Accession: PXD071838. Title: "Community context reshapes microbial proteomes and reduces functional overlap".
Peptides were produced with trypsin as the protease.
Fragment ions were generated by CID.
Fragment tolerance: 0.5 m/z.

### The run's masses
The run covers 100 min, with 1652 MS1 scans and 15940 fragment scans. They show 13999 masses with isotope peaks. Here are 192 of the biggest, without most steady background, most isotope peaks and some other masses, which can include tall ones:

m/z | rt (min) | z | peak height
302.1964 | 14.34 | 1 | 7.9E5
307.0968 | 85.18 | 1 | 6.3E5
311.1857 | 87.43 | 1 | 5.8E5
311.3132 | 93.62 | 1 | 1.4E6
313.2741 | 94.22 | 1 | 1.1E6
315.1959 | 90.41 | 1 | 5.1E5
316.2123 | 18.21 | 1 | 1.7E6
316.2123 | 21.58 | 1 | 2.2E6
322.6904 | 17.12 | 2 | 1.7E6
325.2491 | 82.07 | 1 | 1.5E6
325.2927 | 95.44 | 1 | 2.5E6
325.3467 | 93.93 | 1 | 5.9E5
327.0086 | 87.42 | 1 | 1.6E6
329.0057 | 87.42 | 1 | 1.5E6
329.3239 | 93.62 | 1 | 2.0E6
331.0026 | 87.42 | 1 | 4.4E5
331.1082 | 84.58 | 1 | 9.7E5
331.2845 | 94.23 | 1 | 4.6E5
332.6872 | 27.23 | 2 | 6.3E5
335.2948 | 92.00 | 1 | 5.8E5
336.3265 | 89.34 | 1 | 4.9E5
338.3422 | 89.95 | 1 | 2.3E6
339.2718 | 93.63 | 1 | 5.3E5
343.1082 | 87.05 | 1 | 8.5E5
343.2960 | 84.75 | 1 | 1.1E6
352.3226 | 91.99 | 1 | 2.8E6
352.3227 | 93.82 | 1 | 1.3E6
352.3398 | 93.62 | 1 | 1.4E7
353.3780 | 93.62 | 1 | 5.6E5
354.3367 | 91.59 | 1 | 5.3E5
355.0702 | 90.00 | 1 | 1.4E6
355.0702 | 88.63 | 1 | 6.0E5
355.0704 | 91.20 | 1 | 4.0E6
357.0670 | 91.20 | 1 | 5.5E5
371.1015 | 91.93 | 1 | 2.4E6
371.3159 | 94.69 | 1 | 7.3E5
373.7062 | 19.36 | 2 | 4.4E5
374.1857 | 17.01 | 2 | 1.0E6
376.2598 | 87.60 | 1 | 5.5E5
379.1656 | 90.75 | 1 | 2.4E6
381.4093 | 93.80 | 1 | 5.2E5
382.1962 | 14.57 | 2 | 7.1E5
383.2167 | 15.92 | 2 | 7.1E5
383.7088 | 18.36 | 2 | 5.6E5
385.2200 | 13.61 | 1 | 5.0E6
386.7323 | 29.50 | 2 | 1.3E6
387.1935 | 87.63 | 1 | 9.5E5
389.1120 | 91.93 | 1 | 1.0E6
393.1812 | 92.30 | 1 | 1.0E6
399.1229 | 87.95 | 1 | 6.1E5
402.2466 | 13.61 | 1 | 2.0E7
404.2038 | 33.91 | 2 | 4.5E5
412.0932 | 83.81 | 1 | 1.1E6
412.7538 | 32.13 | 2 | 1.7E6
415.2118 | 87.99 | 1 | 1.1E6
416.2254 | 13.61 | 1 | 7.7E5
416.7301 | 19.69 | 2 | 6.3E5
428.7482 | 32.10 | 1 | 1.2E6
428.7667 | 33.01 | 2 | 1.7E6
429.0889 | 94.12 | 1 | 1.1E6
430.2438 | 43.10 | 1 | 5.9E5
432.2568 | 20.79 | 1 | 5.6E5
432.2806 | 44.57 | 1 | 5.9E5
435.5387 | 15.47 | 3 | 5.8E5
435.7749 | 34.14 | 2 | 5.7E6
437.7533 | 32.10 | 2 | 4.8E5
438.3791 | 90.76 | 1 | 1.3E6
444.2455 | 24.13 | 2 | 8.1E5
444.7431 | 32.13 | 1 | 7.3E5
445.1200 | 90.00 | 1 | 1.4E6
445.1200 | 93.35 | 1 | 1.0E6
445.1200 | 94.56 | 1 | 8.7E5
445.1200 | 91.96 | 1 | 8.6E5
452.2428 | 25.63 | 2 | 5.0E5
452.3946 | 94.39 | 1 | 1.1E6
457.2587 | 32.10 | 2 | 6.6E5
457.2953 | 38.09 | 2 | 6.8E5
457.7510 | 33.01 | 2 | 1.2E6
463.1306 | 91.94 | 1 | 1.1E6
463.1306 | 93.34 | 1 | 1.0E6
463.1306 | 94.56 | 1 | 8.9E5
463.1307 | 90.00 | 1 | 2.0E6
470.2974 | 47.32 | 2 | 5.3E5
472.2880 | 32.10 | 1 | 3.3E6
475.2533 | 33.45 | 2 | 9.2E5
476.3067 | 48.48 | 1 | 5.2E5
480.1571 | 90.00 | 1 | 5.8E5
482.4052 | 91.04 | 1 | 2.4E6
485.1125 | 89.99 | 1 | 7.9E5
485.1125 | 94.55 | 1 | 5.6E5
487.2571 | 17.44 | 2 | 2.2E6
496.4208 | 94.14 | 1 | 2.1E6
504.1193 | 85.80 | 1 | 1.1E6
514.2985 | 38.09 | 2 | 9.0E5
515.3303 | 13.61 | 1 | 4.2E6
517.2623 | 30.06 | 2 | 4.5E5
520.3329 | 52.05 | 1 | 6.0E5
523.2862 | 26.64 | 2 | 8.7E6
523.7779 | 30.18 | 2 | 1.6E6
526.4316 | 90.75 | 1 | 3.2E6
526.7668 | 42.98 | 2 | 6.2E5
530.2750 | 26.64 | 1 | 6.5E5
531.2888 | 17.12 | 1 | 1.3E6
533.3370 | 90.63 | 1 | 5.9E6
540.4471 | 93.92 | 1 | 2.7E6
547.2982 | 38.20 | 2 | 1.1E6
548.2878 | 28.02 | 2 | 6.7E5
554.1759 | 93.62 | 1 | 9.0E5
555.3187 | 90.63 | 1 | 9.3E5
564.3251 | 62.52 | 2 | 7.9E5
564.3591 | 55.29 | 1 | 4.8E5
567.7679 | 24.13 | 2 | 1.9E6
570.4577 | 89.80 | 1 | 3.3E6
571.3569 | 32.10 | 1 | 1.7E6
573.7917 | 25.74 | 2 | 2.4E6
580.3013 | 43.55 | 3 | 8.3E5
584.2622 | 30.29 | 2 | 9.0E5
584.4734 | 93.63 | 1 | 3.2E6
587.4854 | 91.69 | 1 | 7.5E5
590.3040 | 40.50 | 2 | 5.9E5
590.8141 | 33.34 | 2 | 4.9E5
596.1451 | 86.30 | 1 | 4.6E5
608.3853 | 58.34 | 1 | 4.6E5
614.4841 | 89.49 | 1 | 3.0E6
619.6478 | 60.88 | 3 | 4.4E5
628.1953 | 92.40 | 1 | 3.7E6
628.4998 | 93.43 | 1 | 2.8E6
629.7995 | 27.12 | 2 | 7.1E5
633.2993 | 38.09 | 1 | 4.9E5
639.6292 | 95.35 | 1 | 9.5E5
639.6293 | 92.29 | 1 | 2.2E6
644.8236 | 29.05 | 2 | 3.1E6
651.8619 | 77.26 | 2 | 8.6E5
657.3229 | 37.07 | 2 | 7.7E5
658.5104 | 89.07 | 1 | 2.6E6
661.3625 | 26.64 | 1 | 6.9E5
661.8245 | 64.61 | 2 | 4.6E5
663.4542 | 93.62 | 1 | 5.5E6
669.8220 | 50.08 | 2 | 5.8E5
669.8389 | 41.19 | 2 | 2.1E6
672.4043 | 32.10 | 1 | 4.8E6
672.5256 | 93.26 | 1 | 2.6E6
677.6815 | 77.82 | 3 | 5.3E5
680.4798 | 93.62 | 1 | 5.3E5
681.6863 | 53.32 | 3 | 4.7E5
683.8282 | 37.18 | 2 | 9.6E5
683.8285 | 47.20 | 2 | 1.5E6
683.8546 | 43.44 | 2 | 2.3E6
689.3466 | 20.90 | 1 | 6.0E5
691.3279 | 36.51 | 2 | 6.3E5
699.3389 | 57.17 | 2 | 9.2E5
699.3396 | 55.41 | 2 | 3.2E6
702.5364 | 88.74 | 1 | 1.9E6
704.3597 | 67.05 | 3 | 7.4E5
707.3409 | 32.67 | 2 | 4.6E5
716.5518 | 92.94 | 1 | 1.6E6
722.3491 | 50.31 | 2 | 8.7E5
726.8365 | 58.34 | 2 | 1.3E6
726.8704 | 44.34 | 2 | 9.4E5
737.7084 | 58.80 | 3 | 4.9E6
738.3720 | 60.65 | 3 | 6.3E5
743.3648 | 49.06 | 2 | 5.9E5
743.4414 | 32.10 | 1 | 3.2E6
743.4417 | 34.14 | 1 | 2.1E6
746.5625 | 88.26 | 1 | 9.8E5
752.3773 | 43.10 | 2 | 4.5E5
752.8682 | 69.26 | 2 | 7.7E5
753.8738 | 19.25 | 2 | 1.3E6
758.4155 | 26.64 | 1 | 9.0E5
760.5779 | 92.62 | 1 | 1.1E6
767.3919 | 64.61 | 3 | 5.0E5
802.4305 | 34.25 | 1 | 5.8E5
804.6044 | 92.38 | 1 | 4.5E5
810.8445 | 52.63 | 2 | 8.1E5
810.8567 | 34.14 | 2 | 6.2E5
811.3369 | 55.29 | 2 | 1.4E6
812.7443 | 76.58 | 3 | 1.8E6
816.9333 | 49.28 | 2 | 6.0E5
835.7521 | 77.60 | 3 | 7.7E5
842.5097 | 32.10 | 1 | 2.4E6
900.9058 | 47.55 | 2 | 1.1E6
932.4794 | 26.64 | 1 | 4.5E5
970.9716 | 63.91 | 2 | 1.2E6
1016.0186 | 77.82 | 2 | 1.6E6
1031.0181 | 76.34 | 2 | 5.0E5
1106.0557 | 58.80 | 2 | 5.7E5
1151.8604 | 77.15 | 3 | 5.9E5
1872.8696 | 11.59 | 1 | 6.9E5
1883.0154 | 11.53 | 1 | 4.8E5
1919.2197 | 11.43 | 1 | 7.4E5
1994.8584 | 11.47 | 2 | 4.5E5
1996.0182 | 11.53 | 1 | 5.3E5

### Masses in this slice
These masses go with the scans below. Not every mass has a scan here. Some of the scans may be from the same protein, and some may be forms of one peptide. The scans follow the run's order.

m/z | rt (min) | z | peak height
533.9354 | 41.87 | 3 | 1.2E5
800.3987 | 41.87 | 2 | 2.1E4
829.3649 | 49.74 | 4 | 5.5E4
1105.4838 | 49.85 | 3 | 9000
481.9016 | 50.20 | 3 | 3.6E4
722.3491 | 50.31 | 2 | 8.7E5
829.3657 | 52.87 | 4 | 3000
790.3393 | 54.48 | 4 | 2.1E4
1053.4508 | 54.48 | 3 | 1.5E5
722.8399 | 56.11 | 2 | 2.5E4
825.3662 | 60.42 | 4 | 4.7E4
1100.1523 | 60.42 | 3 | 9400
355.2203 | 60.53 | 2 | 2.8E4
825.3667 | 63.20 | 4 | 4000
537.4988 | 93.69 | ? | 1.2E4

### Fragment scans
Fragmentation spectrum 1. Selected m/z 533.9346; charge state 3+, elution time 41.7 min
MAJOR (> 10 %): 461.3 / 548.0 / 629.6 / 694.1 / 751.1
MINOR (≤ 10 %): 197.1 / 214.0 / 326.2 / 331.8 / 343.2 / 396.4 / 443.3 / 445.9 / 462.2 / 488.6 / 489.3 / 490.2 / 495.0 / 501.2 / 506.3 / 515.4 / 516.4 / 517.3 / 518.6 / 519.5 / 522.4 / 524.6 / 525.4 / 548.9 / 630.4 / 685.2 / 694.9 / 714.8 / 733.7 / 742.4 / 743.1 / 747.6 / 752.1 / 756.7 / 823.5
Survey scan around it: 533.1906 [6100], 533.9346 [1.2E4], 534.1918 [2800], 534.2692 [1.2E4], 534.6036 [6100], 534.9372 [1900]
Interpreted peaks:
214.0 → b2
331.8 → y5^2+
343.2 → b3
445.9 → y7^2+
519.5 → y8^2+
548.0 → y9^2+
629.6 → y10^2+
694.1 → y11^2+
751.1 → y12^2+
Candidate peptides:
  VNEYGFVEAPYRR | 0.99
From: DNA-directed RNA polymerase subunit beta (rpoB, A0A1M5ZRY5, Butyrivibrio fibrisolvens)

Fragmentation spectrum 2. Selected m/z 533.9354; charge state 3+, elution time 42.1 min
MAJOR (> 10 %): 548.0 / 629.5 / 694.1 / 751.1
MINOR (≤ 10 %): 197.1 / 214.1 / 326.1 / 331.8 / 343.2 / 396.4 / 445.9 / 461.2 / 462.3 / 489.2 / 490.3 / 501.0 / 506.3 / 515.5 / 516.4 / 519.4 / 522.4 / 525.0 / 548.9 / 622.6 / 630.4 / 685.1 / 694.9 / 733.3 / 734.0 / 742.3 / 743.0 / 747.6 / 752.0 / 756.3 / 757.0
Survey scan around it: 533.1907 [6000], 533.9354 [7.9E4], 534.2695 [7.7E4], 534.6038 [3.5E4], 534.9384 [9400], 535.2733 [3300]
Same precursor as scan 1 and at about the same time. The peaks in common include that scan's b3, y5^2+, y7^2+, y8^2+, y9^2+, y10^2+, y11^2+ and y12^2+.
Interpreted peaks:
197.1 → b2-NH3
214.1 → b2
326.1 → b3-NH3
331.8 → y5^2+
343.2 → b3
445.9 → y7^2+
461.2 → b8-H2O^2+ or b8-NH3^2+
489.2 → b4-NH3
490.3 → b4-NH3 isotope
519.4 → y8^2+
548.0 → y9^2+
629.5 → y10^2+
694.1 → y11^2+
751.1 → y12^2+
Candidate peptides:
  VNEYGFVEAPYRR | 0.99
From: DNA-directed RNA polymerase subunit beta (rpoB, A0A1M5ZRY5, Butyrivibrio fibrisolvens)

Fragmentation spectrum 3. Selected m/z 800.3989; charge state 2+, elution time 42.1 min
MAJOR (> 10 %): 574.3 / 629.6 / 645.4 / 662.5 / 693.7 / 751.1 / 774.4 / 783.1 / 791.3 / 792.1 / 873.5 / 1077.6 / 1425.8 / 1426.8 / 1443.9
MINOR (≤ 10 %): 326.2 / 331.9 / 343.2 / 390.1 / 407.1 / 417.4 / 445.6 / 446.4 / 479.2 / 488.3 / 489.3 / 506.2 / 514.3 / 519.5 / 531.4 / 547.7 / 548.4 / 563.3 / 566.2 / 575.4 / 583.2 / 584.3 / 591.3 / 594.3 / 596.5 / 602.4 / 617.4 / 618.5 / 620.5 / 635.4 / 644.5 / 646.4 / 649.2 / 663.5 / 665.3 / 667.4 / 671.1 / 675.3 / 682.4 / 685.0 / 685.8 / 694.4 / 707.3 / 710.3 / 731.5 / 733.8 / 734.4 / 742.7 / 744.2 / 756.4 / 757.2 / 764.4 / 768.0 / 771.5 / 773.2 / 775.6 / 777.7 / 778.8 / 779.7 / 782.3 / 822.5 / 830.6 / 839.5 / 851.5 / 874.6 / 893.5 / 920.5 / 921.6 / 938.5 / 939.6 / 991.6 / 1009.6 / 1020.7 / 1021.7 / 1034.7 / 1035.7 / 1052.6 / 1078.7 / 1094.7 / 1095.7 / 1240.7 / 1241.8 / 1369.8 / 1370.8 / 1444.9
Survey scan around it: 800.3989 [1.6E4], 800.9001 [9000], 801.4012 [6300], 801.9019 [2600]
The same neutral mass as scan 2, in a different charge state and at about the same time. The peaks in common include scan 2's b3, y10^2+ and y12^2+.
Interpreted peaks:
326.2 → b3-NH3
343.2 → b3
488.3 → b4-H2O
506.2 → b4
563.3 → b5
574.3 → y4-NH3
575.4 → y4-NH3 isotope
591.3 → y4
629.6 → y10^2+
645.4 → y5-NH3
646.4 → y5-NH3 isotope
662.5 → y5
663.5 → y5 isotope
685.0 → y11-H2O^2+
710.3 → b6
751.1 → y12^2+
774.4 → y6-NH3
775.6 → y6-NH3 isotope
873.5 → y7-NH3
874.6 → y7-NH3 isotope
920.5 → b8-H2O
938.5 → b8
1009.6 → b9
1077.6 → y9-NH3
1078.7 → y9-NH3 isotope
1094.7 → y9
1095.7 → y9 isotope
1240.7 → y10-NH3
1241.8 → y10-NH3 isotope
1425.8 → b12
1426.8 → b12 isotope
Candidate peptides:
  VNEYGFVEAPYRR | 0.99
From: DNA-directed RNA polymerase subunit beta (rpoB, A0A1M5ZRY5, Butyrivibrio fibrisolvens)

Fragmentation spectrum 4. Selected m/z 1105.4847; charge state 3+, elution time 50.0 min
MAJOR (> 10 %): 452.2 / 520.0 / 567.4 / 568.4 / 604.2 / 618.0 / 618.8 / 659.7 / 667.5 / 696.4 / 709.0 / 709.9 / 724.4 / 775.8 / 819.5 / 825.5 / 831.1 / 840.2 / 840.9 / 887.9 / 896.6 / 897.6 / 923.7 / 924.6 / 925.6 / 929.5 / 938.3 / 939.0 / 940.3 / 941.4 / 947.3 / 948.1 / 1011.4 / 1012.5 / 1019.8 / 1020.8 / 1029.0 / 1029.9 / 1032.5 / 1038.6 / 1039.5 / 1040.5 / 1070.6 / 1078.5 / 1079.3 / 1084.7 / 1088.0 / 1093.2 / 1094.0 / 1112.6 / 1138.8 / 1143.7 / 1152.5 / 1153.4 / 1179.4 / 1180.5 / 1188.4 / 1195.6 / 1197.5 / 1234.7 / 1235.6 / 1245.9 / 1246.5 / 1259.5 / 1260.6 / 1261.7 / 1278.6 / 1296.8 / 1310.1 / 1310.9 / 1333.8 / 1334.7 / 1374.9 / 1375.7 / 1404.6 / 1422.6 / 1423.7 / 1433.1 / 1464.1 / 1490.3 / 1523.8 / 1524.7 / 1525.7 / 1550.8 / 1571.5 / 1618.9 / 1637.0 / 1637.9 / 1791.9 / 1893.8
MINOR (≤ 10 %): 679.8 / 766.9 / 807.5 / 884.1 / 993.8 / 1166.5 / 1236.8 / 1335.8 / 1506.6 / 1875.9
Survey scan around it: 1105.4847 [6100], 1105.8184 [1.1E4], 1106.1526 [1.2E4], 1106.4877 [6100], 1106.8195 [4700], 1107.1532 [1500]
Interpreted peaks:
452.2 → y3
520.0 → b9^2+
567.4 → y4
568.4 → b10^2+
618.0 → b11^2+
667.5 → b12^2+
696.4 → y5
724.4 → b6
775.8 → b14^2+
807.5 → y6-H2O
825.5 → y6
831.1 → b15-H2O^2+ or b22^3+
840.2 → b15^2+
896.6 → b16^2+
924.6 → b8
925.6 → b8 isotope
940.3 → y7
947.3 → b17^2+
1011.4 → y8
1012.5 → y8 isotope
1019.8 → b18-H2O^2+
1029.0 → b18^2+
1038.6 → b9
1039.5 → b9 isotope
1093.2 → b19-H2O^2+
1112.6 → y9
1143.7 → b20-H2O^2+
1152.5 → b20^2+
1188.4 → b21^2+
1234.7 → b11
1245.9 → b22^2+
1259.5 → y10
1310.1 → b23^2+
1333.8 → b12
1334.7 → b12 isotope
1374.9 → b24^2+
1404.6 → y11-H2O or y24^2+
1422.6 → y11
1423.7 → y11 isotope
1506.6 → y12-NH3
1523.8 → y12
1524.7 → y12 isotope
1637.0 → y13
1637.9 → y13 isotope
1791.9 → b16
Candidate peptides:
  RVDHTDAENPVVTDEITYM[+15.9949]TADEEDNYR | 0.99
From: DNA-directed RNA polymerase subunit beta (rpoB, A0A1M5ZRY5, Butyrivibrio fibrisolvens)

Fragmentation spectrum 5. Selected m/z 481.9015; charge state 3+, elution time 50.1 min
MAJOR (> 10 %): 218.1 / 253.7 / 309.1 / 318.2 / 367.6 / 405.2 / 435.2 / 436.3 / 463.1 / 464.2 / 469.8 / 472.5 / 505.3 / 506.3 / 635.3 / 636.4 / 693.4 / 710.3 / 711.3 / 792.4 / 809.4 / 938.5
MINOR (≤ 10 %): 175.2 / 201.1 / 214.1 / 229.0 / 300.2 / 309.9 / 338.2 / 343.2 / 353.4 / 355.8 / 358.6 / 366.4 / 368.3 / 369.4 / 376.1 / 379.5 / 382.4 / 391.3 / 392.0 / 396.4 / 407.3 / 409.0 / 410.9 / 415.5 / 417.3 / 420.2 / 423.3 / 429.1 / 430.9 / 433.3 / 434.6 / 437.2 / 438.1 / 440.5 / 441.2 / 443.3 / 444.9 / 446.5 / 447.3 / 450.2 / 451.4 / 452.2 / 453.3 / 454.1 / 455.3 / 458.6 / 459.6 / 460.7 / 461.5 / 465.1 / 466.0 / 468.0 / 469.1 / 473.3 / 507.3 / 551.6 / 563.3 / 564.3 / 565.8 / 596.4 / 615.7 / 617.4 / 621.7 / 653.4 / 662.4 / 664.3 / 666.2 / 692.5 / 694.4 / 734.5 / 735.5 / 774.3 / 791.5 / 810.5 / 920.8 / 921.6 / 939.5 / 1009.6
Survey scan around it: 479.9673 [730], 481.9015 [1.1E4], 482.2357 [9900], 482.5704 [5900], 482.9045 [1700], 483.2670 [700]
Relative to scan 1, this peptide measures about 156.10 Da lighter. Recurring here: scan 1's b2 and b3. Shifted by that mass, divided by the ion's charge: scan 1's y7^2+ to 367.6 (y6^2+ here), y8^2+ to 441.2 (y7^2+ here).
Interpreted peaks:
175.2 → y1
214.1 → b2
218.1 → y3^2+
253.7 → y4^2+ or b4^2+
318.2 → y5^2+
338.2 → y2
343.2 → b3
367.6 → y6^2+
405.2 → b7^2+
417.3 → y3-H2O
435.2 → y3
436.3 → y3 isotope
441.2 → y7^2+
469.8 → y8^2+ or b8^2+
505.3 → b9^2+
506.3 → y4 or b4
563.3 → b5
564.3 → b5 isotope
635.3 → y5
636.4 → y5 isotope
710.3 → b6
711.3 → b6 isotope
734.5 → y6
735.5 → y6 isotope
792.4 → b7-NH3
809.4 → b7
810.5 → b7 isotope
938.5 → y8 or b8
1009.6 → b9
Candidate peptides:
  VNEYGFVEAPYR | 0.99
From: DNA-directed RNA polymerase subunit beta (rpoB, A0A1M5ZRY5, Butyrivibrio fibrisolvens)

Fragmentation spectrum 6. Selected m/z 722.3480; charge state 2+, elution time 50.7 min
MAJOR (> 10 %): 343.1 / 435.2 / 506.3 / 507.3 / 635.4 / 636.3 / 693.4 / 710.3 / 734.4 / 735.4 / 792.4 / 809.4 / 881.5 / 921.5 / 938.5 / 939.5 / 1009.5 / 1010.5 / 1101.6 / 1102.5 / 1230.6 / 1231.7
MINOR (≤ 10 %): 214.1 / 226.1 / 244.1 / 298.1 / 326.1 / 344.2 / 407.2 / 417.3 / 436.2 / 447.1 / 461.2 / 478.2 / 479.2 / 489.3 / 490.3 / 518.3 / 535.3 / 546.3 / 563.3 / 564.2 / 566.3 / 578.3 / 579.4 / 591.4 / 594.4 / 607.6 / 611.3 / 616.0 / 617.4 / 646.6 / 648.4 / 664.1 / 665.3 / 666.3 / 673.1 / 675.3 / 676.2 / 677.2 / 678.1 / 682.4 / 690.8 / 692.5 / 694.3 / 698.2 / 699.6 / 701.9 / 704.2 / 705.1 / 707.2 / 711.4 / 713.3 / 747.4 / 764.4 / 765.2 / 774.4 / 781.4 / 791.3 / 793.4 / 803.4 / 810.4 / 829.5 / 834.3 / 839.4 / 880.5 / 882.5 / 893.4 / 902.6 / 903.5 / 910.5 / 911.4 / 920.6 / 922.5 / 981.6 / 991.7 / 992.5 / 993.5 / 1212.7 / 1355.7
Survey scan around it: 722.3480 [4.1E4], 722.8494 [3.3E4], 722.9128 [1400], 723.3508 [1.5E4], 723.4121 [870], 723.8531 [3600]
Same neutral mass as scan 5, at another charge. The peaks in common include scan 5's b3, b5, b6, b7, b9, y3, y5 and y6.
Interpreted peaks:
214.1 → b2
326.1 → b3-NH3
343.1 → b3
417.3 → y3-H2O
435.2 → y3
436.2 → y3 isotope
478.2 → a4
506.3 → y4 or b4
546.3 → b5-NH3
563.3 → b5
564.2 → b5 isotope
616.0 → y10^2+
617.4 → y5-H2O
635.4 → y5
636.3 → y5 isotope
682.4 → a6
692.5 → b6-H2O
693.4 → b6-NH3
694.3 → b6-NH3 isotope
710.3 → b6
711.4 → b6 isotope
734.4 → y6
735.4 → y6 isotope
781.4 → a7
792.4 → b7-NH3
793.4 → b7-NH3 isotope
809.4 → b7
810.4 → b7 isotope
881.5 → y7
882.5 → y7 isotope
910.5 → a8
921.5 → b8-NH3 or y8-NH3
938.5 → y8
939.5 → y8 isotope
992.5 → b9-NH3
993.5 → b9-NH3 isotope
1009.5 → b9
1010.5 → b9 isotope
1101.6 → y9
1102.5 → y9 isotope
1230.6 → y10
1231.7 → y10 isotope
Candidate peptides:
  VNEYGFVEAPYR | 0.99
From: DNA-directed RNA polymerase subunit beta (rpoB, A0A1M5ZRY5, Butyrivibrio fibrisolvens)

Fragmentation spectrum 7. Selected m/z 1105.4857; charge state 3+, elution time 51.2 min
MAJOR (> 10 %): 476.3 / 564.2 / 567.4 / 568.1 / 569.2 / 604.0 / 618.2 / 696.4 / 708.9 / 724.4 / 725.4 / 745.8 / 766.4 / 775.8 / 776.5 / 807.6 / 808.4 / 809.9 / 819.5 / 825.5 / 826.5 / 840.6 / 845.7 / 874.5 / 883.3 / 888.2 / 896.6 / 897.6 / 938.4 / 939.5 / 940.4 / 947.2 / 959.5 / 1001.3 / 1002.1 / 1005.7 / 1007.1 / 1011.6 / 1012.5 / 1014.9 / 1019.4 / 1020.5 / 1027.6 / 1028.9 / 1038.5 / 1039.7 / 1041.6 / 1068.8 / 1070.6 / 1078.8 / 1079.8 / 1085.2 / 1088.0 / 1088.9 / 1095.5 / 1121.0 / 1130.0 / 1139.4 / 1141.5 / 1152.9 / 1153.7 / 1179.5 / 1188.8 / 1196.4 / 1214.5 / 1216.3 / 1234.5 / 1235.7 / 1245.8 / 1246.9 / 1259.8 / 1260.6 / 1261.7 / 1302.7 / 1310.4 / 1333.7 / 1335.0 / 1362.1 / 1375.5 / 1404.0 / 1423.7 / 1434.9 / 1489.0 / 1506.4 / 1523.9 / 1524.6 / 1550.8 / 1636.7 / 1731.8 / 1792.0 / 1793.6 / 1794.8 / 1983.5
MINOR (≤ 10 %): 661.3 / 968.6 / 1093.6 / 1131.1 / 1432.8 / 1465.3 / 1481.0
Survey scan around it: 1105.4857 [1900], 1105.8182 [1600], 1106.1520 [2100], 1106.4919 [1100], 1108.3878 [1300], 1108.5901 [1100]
Same precursor as scan 4. The peaks in common include scan 4's b18^2+, b20^2+, b22^2+, b23^2+, y4, y5, y6 and y13.
Interpreted peaks:
567.4 → y4
696.4 → y5
724.4 → b6
766.4 → b14-H2O^2+
775.8 → b14^2+
825.5 → y6
883.3 → y14^2+
896.6 → b16^2+
947.2 → b17^2+
1019.4 → b18-H2O^2+
1028.9 → b18^2+
1038.5 → b9
1139.4 → y19^2+
1152.9 → b20^2+
1196.4 → y20^2+
1234.5 → b11
1245.8 → b22^2+
1260.6 → y21^2+
1310.4 → b23^2+
1333.7 → b12
1404.0 → y24^2+
1434.9 → b13
1489.0 → b26^2+
1636.7 → y13
1792.0 → b16
Candidate peptides:
  RVDHTDAENPVVTDEITYM[+15.9949]TADEEDNYR | 0.99
From: DNA-directed RNA polymerase subunit beta (rpoB, A0A1M5ZRY5, Butyrivibrio fibrisolvens)

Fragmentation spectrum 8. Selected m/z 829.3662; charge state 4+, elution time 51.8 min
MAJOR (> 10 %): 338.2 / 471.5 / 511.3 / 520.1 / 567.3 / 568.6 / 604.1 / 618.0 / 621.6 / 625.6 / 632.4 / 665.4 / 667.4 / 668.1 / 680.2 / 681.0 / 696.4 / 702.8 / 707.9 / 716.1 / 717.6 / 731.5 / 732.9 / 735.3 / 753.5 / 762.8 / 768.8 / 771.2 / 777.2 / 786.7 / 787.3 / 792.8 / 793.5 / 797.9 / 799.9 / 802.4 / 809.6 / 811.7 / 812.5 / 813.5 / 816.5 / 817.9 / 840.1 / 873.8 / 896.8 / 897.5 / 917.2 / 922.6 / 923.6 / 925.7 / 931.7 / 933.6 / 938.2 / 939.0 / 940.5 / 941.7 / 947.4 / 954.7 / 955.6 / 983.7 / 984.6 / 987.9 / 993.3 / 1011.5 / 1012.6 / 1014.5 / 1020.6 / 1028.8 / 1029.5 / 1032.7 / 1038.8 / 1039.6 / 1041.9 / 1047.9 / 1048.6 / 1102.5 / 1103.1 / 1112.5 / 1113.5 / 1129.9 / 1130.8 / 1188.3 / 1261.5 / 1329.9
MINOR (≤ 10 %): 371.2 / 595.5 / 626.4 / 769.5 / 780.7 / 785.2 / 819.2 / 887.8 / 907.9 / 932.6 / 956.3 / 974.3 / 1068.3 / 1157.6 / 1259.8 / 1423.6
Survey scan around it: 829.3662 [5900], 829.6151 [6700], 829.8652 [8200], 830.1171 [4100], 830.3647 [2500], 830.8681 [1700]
Same neutral mass as scan 7, at another charge. The peaks in common include that scan's b16^2+, b17^2+, b18^2+, y4 and y5.
Interpreted peaks:
338.2 → y2
371.2 → b3
520.1 → b9^2+
567.3 → y4
618.0 → b11^2+
667.4 → b12^2+
696.4 → y5
840.1 → b15^2+
896.8 → b16^2+
940.5 → y7
941.7 → y7 isotope
947.4 → b17^2+
1011.5 → y8
1012.6 → y8 isotope
1028.8 → b18^2+
1102.5 → b19^2+
1112.5 → y9
1113.5 → y9 isotope
1188.3 → b21^2+
Candidate peptides:
  RVDHTDAENPVVTDEITYM[+15.9949]TADEEDNYR | 0.99
From: DNA-directed RNA polymerase subunit beta (rpoB, A0A1M5ZRY5, Butyrivibrio fibrisolvens)

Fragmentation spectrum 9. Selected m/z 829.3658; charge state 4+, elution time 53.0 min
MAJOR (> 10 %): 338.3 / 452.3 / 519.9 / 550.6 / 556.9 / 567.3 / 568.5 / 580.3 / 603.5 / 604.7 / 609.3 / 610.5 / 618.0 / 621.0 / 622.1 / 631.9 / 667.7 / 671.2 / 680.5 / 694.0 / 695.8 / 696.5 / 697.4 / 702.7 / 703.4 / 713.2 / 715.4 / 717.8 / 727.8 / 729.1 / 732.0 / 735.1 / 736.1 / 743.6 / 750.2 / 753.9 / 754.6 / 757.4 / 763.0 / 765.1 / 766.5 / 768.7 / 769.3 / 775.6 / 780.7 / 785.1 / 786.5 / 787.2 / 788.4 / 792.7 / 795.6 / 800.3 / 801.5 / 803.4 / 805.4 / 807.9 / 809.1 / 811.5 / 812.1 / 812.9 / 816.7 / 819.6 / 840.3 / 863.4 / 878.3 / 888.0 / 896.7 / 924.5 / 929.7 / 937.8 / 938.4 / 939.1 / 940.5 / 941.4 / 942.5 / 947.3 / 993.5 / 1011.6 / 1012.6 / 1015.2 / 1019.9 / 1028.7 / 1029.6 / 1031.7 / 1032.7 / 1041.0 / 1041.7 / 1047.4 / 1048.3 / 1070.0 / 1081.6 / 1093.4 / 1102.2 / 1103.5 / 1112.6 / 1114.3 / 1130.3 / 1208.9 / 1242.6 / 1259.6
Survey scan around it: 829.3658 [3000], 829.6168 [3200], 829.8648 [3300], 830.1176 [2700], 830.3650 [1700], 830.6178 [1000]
Same neutral mass as scan 7, in a different charge state, but 2 min later. Recurring here: scan 7's b14^2+, b16^2+, b17^2+, b18^2+ and y4.
Interpreted peaks:
338.3 → y2
452.3 → y3
519.9 → b9^2+
567.3 → y4
568.5 → b10^2+
609.3 → b5
618.0 → b11^2+
631.9 → b17^3+
667.7 → b12^2+
717.8 → b13^2+
775.6 → b14^2+
840.3 → b15^2+
896.7 → b16^2+
924.5 → b8
940.5 → y7
941.4 → y7 isotope
947.3 → b17^2+
1011.6 → y8
1012.6 → y8 isotope
1028.7 → b18^2+
1041.0 → y17^2+
1102.2 → b19^2+
1112.6 → y9
1259.6 → y10
Candidate peptides:
  RVDHTDAENPVVTDEITYM[+15.9949]TADEEDNYR | 0.99
From: DNA-directed RNA polymerase subunit beta (rpoB, A0A1M5ZRY5, Butyrivibrio fibrisolvens)

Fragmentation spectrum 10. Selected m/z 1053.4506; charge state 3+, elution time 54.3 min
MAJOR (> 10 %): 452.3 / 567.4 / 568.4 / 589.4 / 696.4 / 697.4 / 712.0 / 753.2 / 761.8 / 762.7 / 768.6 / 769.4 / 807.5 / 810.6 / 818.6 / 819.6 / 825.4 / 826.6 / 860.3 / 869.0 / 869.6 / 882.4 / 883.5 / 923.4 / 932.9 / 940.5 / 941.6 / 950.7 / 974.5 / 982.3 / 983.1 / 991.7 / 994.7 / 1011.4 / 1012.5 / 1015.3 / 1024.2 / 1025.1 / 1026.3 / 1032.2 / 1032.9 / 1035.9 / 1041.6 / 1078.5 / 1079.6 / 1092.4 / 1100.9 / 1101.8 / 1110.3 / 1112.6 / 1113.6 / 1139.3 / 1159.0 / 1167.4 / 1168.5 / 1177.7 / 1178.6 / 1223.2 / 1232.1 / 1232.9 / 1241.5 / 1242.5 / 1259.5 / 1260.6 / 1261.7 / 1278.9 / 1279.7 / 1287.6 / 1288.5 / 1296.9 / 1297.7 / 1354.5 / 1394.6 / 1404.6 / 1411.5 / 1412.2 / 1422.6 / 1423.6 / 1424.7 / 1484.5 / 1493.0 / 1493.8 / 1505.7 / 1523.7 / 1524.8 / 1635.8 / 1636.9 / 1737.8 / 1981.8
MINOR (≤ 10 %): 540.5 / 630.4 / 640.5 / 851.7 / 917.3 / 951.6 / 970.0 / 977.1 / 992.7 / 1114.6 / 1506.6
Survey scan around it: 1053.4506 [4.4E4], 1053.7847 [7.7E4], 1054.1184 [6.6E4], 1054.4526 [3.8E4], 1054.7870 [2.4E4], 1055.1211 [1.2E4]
Relative to scan 4, the neutral mass is about 156.10 Da lighter. Recurring here: that scan's y5, y6, y7, y8, y9, y10, y11 and y12. Shifted by that mass, divided by the ion's charge: scan 4's b9 to 882.4 (b8 here), b11 to 1078.5 (b10 here), b12 to 1177.7 (b11 here), b12^2+ to 589.4 (b11^2+ here), b15^2+ to 761.8 (b14^2+ here).
Interpreted peaks:
452.3 → y3
567.4 → y4
589.4 → b11^2+
630.4 → y10^2+
696.4 → y5
712.0 → y11^2+
761.8 → b14^2+
818.6 → b15^2+
825.4 → y6
869.0 → b16^2+
882.4 → b8
923.4 → y7-NH3
940.5 → y7
941.6 → y7 isotope
950.7 → b17^2+
991.7 → y16^2+
1011.4 → y8
1012.5 → y8 isotope
1024.2 → b18^2+
1078.5 → b10
1079.6 → b10 isotope
1110.3 → b20^2+
1112.6 → y9
1113.6 → y9 isotope
1139.3 → y19^2+
1167.4 → b21^2+
1177.7 → b11
1178.6 → b11 isotope
1223.2 → b22-H2O^2+
1232.1 → b22^2+
1241.5 → y10-H2O
1242.5 → y10-NH3
1259.5 → y10
1296.9 → b23^2+
1411.5 → b25^2+
1422.6 → y11
1423.6 → y11 isotope
1493.0 → b26^2+
1505.7 → y12-H2O or b14-NH3
1523.7 → y12
1524.8 → y12 isotope
1635.8 → b15
1636.9 → b15 isotope
1981.8 → y16
Candidate peptides:
  VDHTDAENPVVTDEITYM[+15.9949]TADEEDNYR | 0.99
From: DNA-directed RNA polymerase subunit beta (rpoB, A0A1M5ZRY5, Butyrivibrio fibrisolvens)

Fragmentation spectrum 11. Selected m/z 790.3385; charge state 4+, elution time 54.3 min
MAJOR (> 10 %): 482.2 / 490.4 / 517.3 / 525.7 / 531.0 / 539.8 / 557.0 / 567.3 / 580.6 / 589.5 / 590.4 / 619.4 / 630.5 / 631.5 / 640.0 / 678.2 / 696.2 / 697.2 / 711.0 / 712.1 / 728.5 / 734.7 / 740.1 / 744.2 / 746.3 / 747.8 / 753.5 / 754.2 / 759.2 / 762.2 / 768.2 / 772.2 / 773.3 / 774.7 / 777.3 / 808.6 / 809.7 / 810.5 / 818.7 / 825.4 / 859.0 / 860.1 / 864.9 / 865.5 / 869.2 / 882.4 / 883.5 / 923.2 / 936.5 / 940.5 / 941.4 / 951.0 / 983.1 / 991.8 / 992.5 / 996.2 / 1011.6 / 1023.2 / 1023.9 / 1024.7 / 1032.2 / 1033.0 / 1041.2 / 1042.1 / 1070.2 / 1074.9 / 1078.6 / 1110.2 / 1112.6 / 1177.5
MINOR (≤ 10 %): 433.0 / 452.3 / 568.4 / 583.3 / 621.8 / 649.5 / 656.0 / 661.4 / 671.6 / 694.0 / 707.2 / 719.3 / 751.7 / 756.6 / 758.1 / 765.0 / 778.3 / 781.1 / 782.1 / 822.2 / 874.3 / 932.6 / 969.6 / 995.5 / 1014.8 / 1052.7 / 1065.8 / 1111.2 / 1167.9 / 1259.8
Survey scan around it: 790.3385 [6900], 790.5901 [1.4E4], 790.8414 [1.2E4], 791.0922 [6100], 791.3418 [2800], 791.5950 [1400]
The same neutral mass as scan 10, in a different charge state and at about the same time. Recurring here: that scan's y3, y4, y5, y6, y7, y8, y9 and y16^2+.
Interpreted peaks:
452.3 → y3
490.4 → b9^2+
539.8 → b10^2+
567.3 → y4
589.5 → b11^2+
640.0 → b12^2+
696.2 → y5
762.2 → b14^2+
768.2 → b7
818.7 → b15^2+ or y13^2+
825.4 → y6
869.2 → b16^2+
882.4 → b8
940.5 → y7
941.4 → y7 isotope
991.8 → y16^2+
1011.6 → y8
1041.2 → y17^2+
1078.6 → b10
1110.2 → b20^2+
1112.6 → y9
1167.9 → b21^2+
1177.5 → b11
Candidate peptides:
  VDHTDAENPVVTDEITYM[+15.9949]TADEEDNYR | 0.99
From: DNA-directed RNA polymerase subunit beta (rpoB, A0A1M5ZRY5, Butyrivibrio fibrisolvens)

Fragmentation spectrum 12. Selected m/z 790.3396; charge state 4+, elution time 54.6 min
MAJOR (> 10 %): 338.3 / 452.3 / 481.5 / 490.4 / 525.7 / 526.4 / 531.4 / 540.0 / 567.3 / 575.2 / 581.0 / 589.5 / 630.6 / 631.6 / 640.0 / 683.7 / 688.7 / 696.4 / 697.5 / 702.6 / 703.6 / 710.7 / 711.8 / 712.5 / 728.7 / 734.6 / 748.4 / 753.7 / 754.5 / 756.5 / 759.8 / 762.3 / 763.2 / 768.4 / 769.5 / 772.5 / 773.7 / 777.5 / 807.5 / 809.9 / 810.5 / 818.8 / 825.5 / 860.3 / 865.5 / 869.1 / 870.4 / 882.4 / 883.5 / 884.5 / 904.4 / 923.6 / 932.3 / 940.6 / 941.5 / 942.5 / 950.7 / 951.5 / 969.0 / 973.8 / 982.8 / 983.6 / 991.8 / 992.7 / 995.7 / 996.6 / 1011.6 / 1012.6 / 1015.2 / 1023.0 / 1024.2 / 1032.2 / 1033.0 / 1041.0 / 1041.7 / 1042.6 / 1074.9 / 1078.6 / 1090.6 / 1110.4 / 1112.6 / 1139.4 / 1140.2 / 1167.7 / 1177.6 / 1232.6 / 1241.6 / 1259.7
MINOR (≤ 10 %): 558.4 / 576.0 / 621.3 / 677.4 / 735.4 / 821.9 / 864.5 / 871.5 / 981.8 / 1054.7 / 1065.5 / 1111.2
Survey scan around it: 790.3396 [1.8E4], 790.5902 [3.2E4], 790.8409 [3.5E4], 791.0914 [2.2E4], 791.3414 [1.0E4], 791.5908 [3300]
The same neutral mass as scan 10, in a different charge state and at about the same time. The peaks in common include that scan's y4, y5, y6, y7, y8, y9, y10 and y16^2+.
Interpreted peaks:
338.3 → y2
452.3 → y3
490.4 → b9^2+
540.0 → b10^2+
567.3 → y4
589.5 → b11^2+
621.3 → b6-H2O
640.0 → b12^2+
696.4 → y5
762.3 → b14^2+ or y12^2+
768.4 → b7
769.5 → b7 isotope
825.5 → y6
869.1 → b16^2+
882.4 → b8
940.6 → y7
941.5 → y7 isotope
950.7 → b17^2+
991.8 → y16^2+
1011.6 → y8
1012.6 → y8 isotope
1024.2 → b18^2+
1041.0 → y17^2+
1078.6 → b10
1090.6 → y18^2+
1112.6 → y9
1167.7 → b21^2+
1177.6 → b11
1241.6 → y10-H2O
1259.7 → y10
Candidate peptides:
  VDHTDAENPVVTDEITYM[+15.9949]TADEEDNYR | 0.99
From: DNA-directed RNA polymerase subunit beta (rpoB, A0A1M5ZRY5, Butyrivibrio fibrisolvens)

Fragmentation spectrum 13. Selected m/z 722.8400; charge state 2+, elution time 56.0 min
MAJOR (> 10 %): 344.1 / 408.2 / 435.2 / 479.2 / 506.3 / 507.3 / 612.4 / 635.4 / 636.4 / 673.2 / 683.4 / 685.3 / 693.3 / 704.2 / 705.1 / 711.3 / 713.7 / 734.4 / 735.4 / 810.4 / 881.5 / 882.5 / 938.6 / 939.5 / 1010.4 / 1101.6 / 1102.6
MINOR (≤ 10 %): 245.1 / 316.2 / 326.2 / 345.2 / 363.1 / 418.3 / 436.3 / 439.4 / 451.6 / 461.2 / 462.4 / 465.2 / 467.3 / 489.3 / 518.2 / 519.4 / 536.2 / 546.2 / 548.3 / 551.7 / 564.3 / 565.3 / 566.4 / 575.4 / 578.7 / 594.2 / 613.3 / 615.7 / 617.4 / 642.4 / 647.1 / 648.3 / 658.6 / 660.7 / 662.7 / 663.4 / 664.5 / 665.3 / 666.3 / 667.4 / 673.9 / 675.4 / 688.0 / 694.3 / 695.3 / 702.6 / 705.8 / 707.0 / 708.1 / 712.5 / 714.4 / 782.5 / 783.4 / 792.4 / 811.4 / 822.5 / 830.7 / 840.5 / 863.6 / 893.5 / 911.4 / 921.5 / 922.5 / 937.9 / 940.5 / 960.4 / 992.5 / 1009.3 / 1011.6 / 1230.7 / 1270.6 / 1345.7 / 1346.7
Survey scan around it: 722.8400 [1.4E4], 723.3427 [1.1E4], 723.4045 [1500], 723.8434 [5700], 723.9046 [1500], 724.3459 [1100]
Relative to scan 5, this peptide measures about 0.98 Da heavier. The peaks in common include scan 5's y3, y5 and y6.
Interpreted peaks:
316.2 → a3
326.2 → b3-H2O
344.1 → b3
418.3 → y3-NH3
435.2 → y3
436.3 → y3 isotope
479.2 → a4
506.3 → y4
507.3 → b4
536.2 → a5
546.2 → b5-H2O
564.3 → b5
565.3 → b5 isotope
617.4 → y5-H2O
635.4 → y5
636.4 → y5 isotope
673.2 → y11^2+
683.4 → a6
693.3 → b6-H2O
711.3 → b6
713.7 → precursor-H2O^2+
734.4 → y6
735.4 → y6 isotope
792.4 → b7-H2O
810.4 → b7
811.4 → b7 isotope
881.5 → y7
882.5 → y7 isotope
938.6 → y8
992.5 → b9-H2O
1010.4 → b9
1011.6 → b9 isotope
1101.6 → y9
1102.6 → y9 isotope
1230.7 → y10
1270.6 → b11
1345.7 → y11
1346.7 → y11 isotope
Candidate peptides:
  VN[+0.9840]EYGFVEAPYR | 0.99
From: DNA-directed RNA polymerase subunit beta (rpoB, A0A1M5ZRY5, Butyrivibrio fibrisolvens)

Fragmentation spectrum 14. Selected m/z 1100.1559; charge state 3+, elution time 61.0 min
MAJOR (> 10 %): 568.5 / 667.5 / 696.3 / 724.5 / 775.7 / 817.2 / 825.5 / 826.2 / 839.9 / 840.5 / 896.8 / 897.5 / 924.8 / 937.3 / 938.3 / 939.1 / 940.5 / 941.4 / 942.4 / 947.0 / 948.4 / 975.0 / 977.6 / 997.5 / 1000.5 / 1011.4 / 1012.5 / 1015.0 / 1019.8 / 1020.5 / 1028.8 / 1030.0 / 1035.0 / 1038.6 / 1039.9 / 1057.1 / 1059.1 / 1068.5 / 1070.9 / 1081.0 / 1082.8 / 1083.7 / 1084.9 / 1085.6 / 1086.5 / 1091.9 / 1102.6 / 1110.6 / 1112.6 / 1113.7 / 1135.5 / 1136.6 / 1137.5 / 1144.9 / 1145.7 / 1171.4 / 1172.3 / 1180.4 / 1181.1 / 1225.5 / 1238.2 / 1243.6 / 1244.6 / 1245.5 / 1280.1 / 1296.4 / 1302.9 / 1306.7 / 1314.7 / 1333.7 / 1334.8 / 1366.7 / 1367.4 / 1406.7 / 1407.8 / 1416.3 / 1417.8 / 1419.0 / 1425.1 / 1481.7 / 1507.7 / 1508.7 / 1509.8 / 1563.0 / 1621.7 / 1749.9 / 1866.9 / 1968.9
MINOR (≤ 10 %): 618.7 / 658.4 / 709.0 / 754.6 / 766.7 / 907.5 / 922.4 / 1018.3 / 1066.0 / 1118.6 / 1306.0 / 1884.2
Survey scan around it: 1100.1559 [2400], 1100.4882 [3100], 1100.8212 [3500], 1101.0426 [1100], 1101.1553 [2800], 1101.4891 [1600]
Compared with scan 4, this peptide measures about 15.99 Da lighter. Shared peaks include scan 4's b16^2+, b17^2+, b18^2+, y5, y6, y7, y8 and y9. Shifted by that mass, divided by the ion's charge: scan 4's b20^2+ to 1144.9, b21^2+ to 1180.4, b24^2+ to 1366.7, y10 to 1243.6, y11 to 1406.7.
Interpreted peaks:
568.5 → b10^2+
667.5 → b12^2+
696.3 → y5
724.5 → b6
754.6 → y12^2+
766.7 → b14-H2O^2+
775.7 → b14^2+
825.5 → y6
839.9 → b15^2+
896.8 → b16^2+
907.5 → b8-NH3
938.3 → b17-H2O^2+
940.5 → y7
941.4 → y7 isotope
947.0 → b17^2+
1011.4 → y8
1012.5 → y8 isotope
1019.8 → b18-H2O^2+
1028.8 → b18^2+
1038.6 → b9
1082.8 → y18^2+
1112.6 → y9
1113.7 → y9 isotope
1118.6 → b10-NH3
1135.5 → b10
1136.6 → b10 isotope
1144.9 → b20^2+
1171.4 → b21-H2O^2+
1180.4 → b21^2+
1243.6 → y10
1333.7 → b12
1366.7 → b24^2+
1406.7 → y11
1407.8 → y11 isotope
1417.8 → b13-NH3
1507.7 → y12
1508.7 → y12 isotope
1563.0 → b27^2+ or y27-H2O^2+
1749.9 → y14
Candidate peptides:
  RVDHTDAENPVVTDEITYMTADEEDNYR | 0.99
From: DNA-directed RNA polymerase subunit beta (rpoB, A0A1M5ZRY5, Butyrivibrio fibrisolvens)

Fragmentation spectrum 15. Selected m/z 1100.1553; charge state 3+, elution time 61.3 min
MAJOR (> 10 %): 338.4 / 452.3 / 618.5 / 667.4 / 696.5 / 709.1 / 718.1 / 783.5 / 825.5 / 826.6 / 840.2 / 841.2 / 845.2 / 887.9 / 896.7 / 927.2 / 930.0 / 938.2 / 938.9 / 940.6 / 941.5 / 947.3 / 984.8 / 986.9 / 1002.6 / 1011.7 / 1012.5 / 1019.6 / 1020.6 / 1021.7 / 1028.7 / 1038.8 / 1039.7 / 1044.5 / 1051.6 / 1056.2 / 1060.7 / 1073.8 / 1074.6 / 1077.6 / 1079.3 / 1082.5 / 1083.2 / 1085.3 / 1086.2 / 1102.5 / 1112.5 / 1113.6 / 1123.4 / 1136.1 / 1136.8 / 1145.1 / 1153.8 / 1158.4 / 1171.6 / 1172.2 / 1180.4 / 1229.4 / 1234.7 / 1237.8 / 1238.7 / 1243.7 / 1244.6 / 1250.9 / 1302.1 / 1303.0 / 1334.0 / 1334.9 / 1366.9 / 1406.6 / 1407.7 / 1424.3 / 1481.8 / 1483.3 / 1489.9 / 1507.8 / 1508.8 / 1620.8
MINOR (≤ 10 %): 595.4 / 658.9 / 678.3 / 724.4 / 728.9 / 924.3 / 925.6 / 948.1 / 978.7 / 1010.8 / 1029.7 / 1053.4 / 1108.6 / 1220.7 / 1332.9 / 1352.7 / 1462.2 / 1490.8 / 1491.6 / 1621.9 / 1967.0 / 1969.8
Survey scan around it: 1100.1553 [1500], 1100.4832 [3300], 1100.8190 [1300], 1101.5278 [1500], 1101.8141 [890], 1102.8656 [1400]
Same precursor as scan 14 and at about the same time. The peaks in common include scan 14's y6, y7, y8, y9, y10, y11, y12 and y18^2+.
Interpreted peaks:
338.4 → y2
452.3 → y3
667.4 → b12^2+
696.5 → y5
718.1 → b13^2+
724.4 → b6
825.5 → y6
840.2 → b15^2+
896.7 → b16^2+
938.2 → b17-H2O^2+
940.6 → y7
941.5 → y7 isotope
947.3 → b17^2+
1011.7 → y8
1012.5 → y8 isotope
1019.6 → b18-H2O^2+
1020.6 → b9-H2O
1021.7 → b9-H2O isotope
1028.7 → b18^2+
1038.8 → b9
1039.7 → b9 isotope
1082.5 → y18^2+
1085.3 → b19-H2O^2+
1112.5 → y9
1113.6 → y9 isotope
1180.4 → b21^2+
1234.7 → b11
1237.8 → b22^2+
1243.7 → y10
1244.6 → y10 isotope
1334.0 → b12
1366.9 → b24^2+
1406.6 → y11
1407.7 → y11 isotope
1424.3 → b25^2+
1507.8 → y12
1508.8 → y12 isotope
1620.8 → y13
1621.9 → y13 isotope
Candidate peptides:
  RVDHTDAENPVVTDEITYMTADEEDNYR | 0.99
From: DNA-directed RNA polymerase subunit beta (rpoB, A0A1M5ZRY5, Butyrivibrio fibrisolvens)

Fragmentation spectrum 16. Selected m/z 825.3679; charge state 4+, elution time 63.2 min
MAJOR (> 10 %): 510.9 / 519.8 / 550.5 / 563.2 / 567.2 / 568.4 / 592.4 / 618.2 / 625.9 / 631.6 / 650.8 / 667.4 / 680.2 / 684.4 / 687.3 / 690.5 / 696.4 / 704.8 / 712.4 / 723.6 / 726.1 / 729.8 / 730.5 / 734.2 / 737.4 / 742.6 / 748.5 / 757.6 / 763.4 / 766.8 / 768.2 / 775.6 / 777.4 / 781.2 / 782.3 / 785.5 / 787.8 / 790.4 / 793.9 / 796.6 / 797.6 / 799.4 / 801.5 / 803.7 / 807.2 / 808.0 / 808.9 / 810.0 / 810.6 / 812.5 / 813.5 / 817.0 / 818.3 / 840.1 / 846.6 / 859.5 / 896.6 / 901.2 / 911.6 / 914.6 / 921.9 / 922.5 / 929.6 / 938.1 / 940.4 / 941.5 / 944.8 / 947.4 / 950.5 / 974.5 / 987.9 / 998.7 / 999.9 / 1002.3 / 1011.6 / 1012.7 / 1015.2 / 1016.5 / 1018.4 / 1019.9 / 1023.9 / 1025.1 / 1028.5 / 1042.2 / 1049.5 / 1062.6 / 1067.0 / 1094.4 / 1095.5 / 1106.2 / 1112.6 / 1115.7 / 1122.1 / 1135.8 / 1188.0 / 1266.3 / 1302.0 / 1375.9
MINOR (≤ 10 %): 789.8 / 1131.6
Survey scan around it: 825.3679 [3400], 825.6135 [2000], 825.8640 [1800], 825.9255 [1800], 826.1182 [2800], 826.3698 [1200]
Same neutral mass as scan 15, in a different charge state, but 2 min later. The peaks in common include that scan's b15^2+, b16^2+, b17^2+, b18^2+, y5, y7, y8 and y9.
Interpreted peaks:
567.2 → y4
618.2 → b11^2+
667.4 → b12^2+
696.4 → y5
729.8 → b19^3+
775.6 → b14^2+
840.1 → b15^2+
896.6 → b16^2+
938.1 → b17-H2O^2+
940.4 → y7
941.5 → y7 isotope
947.4 → b17^2+
1011.6 → y8
1012.7 → y8 isotope
1028.5 → b18^2+
1094.4 → b19^2+ or y9-H2O
1112.6 → y9
1188.0 → y20^2+
Candidate peptides:
  RVDHTDAENPVVTDEITYMTADEEDNYR | 0.99
From: DNA-directed RNA polymerase subunit beta (rpoB, A0A1M5ZRY5, Butyrivibrio fibrisolvens)

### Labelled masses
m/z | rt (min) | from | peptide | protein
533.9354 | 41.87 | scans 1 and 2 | VNEYGFVEAPYRR | rpoB
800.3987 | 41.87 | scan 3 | VNEYGFVEAPYRR | rpoB
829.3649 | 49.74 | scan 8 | RVDHTDAENPVVTDEITYM[+15.9949]TADEEDNYR | rpoB
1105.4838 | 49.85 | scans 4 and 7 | RVDHTDAENPVVTDEITYM[+15.9949]TADEEDNYR | rpoB
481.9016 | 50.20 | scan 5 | VNEYGFVEAPYR | rpoB
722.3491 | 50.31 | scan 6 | VNEYGFVEAPYR | rpoB
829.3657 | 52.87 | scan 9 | RVDHTDAENPVVTDEITYM[+15.9949]TADEEDNYR | rpoB
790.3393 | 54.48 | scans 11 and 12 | VDHTDAENPVVTDEITYM[+15.9949]TADEEDNYR | rpoB
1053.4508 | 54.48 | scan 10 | VDHTDAENPVVTDEITYM[+15.9949]TADEEDNYR | rpoB
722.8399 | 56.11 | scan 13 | VN[+0.9840]EYGFVEAPYR | rpoB
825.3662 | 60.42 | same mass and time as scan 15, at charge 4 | RVDHTDAENPVVTDEITYMTADEEDNYR | rpoB
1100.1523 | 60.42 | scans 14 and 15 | RVDHTDAENPVVTDEITYMTADEEDNYR | rpoB
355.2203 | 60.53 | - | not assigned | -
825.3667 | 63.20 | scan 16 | RVDHTDAENPVVTDEITYMTADEEDNYR | rpoB
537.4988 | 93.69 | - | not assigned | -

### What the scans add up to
- Scans 1, 2, 3, 4, 5, 6, 7, 8, 9, 10, 11, 12, 13, 14, 15 and 16: 4 peptides of DNA-directed RNA polymerase subunit beta (rpoB, A0A1M5ZRY5, Butyrivibrio fibrisolvens). These scans cover residues 564-603 of its 1289 residues.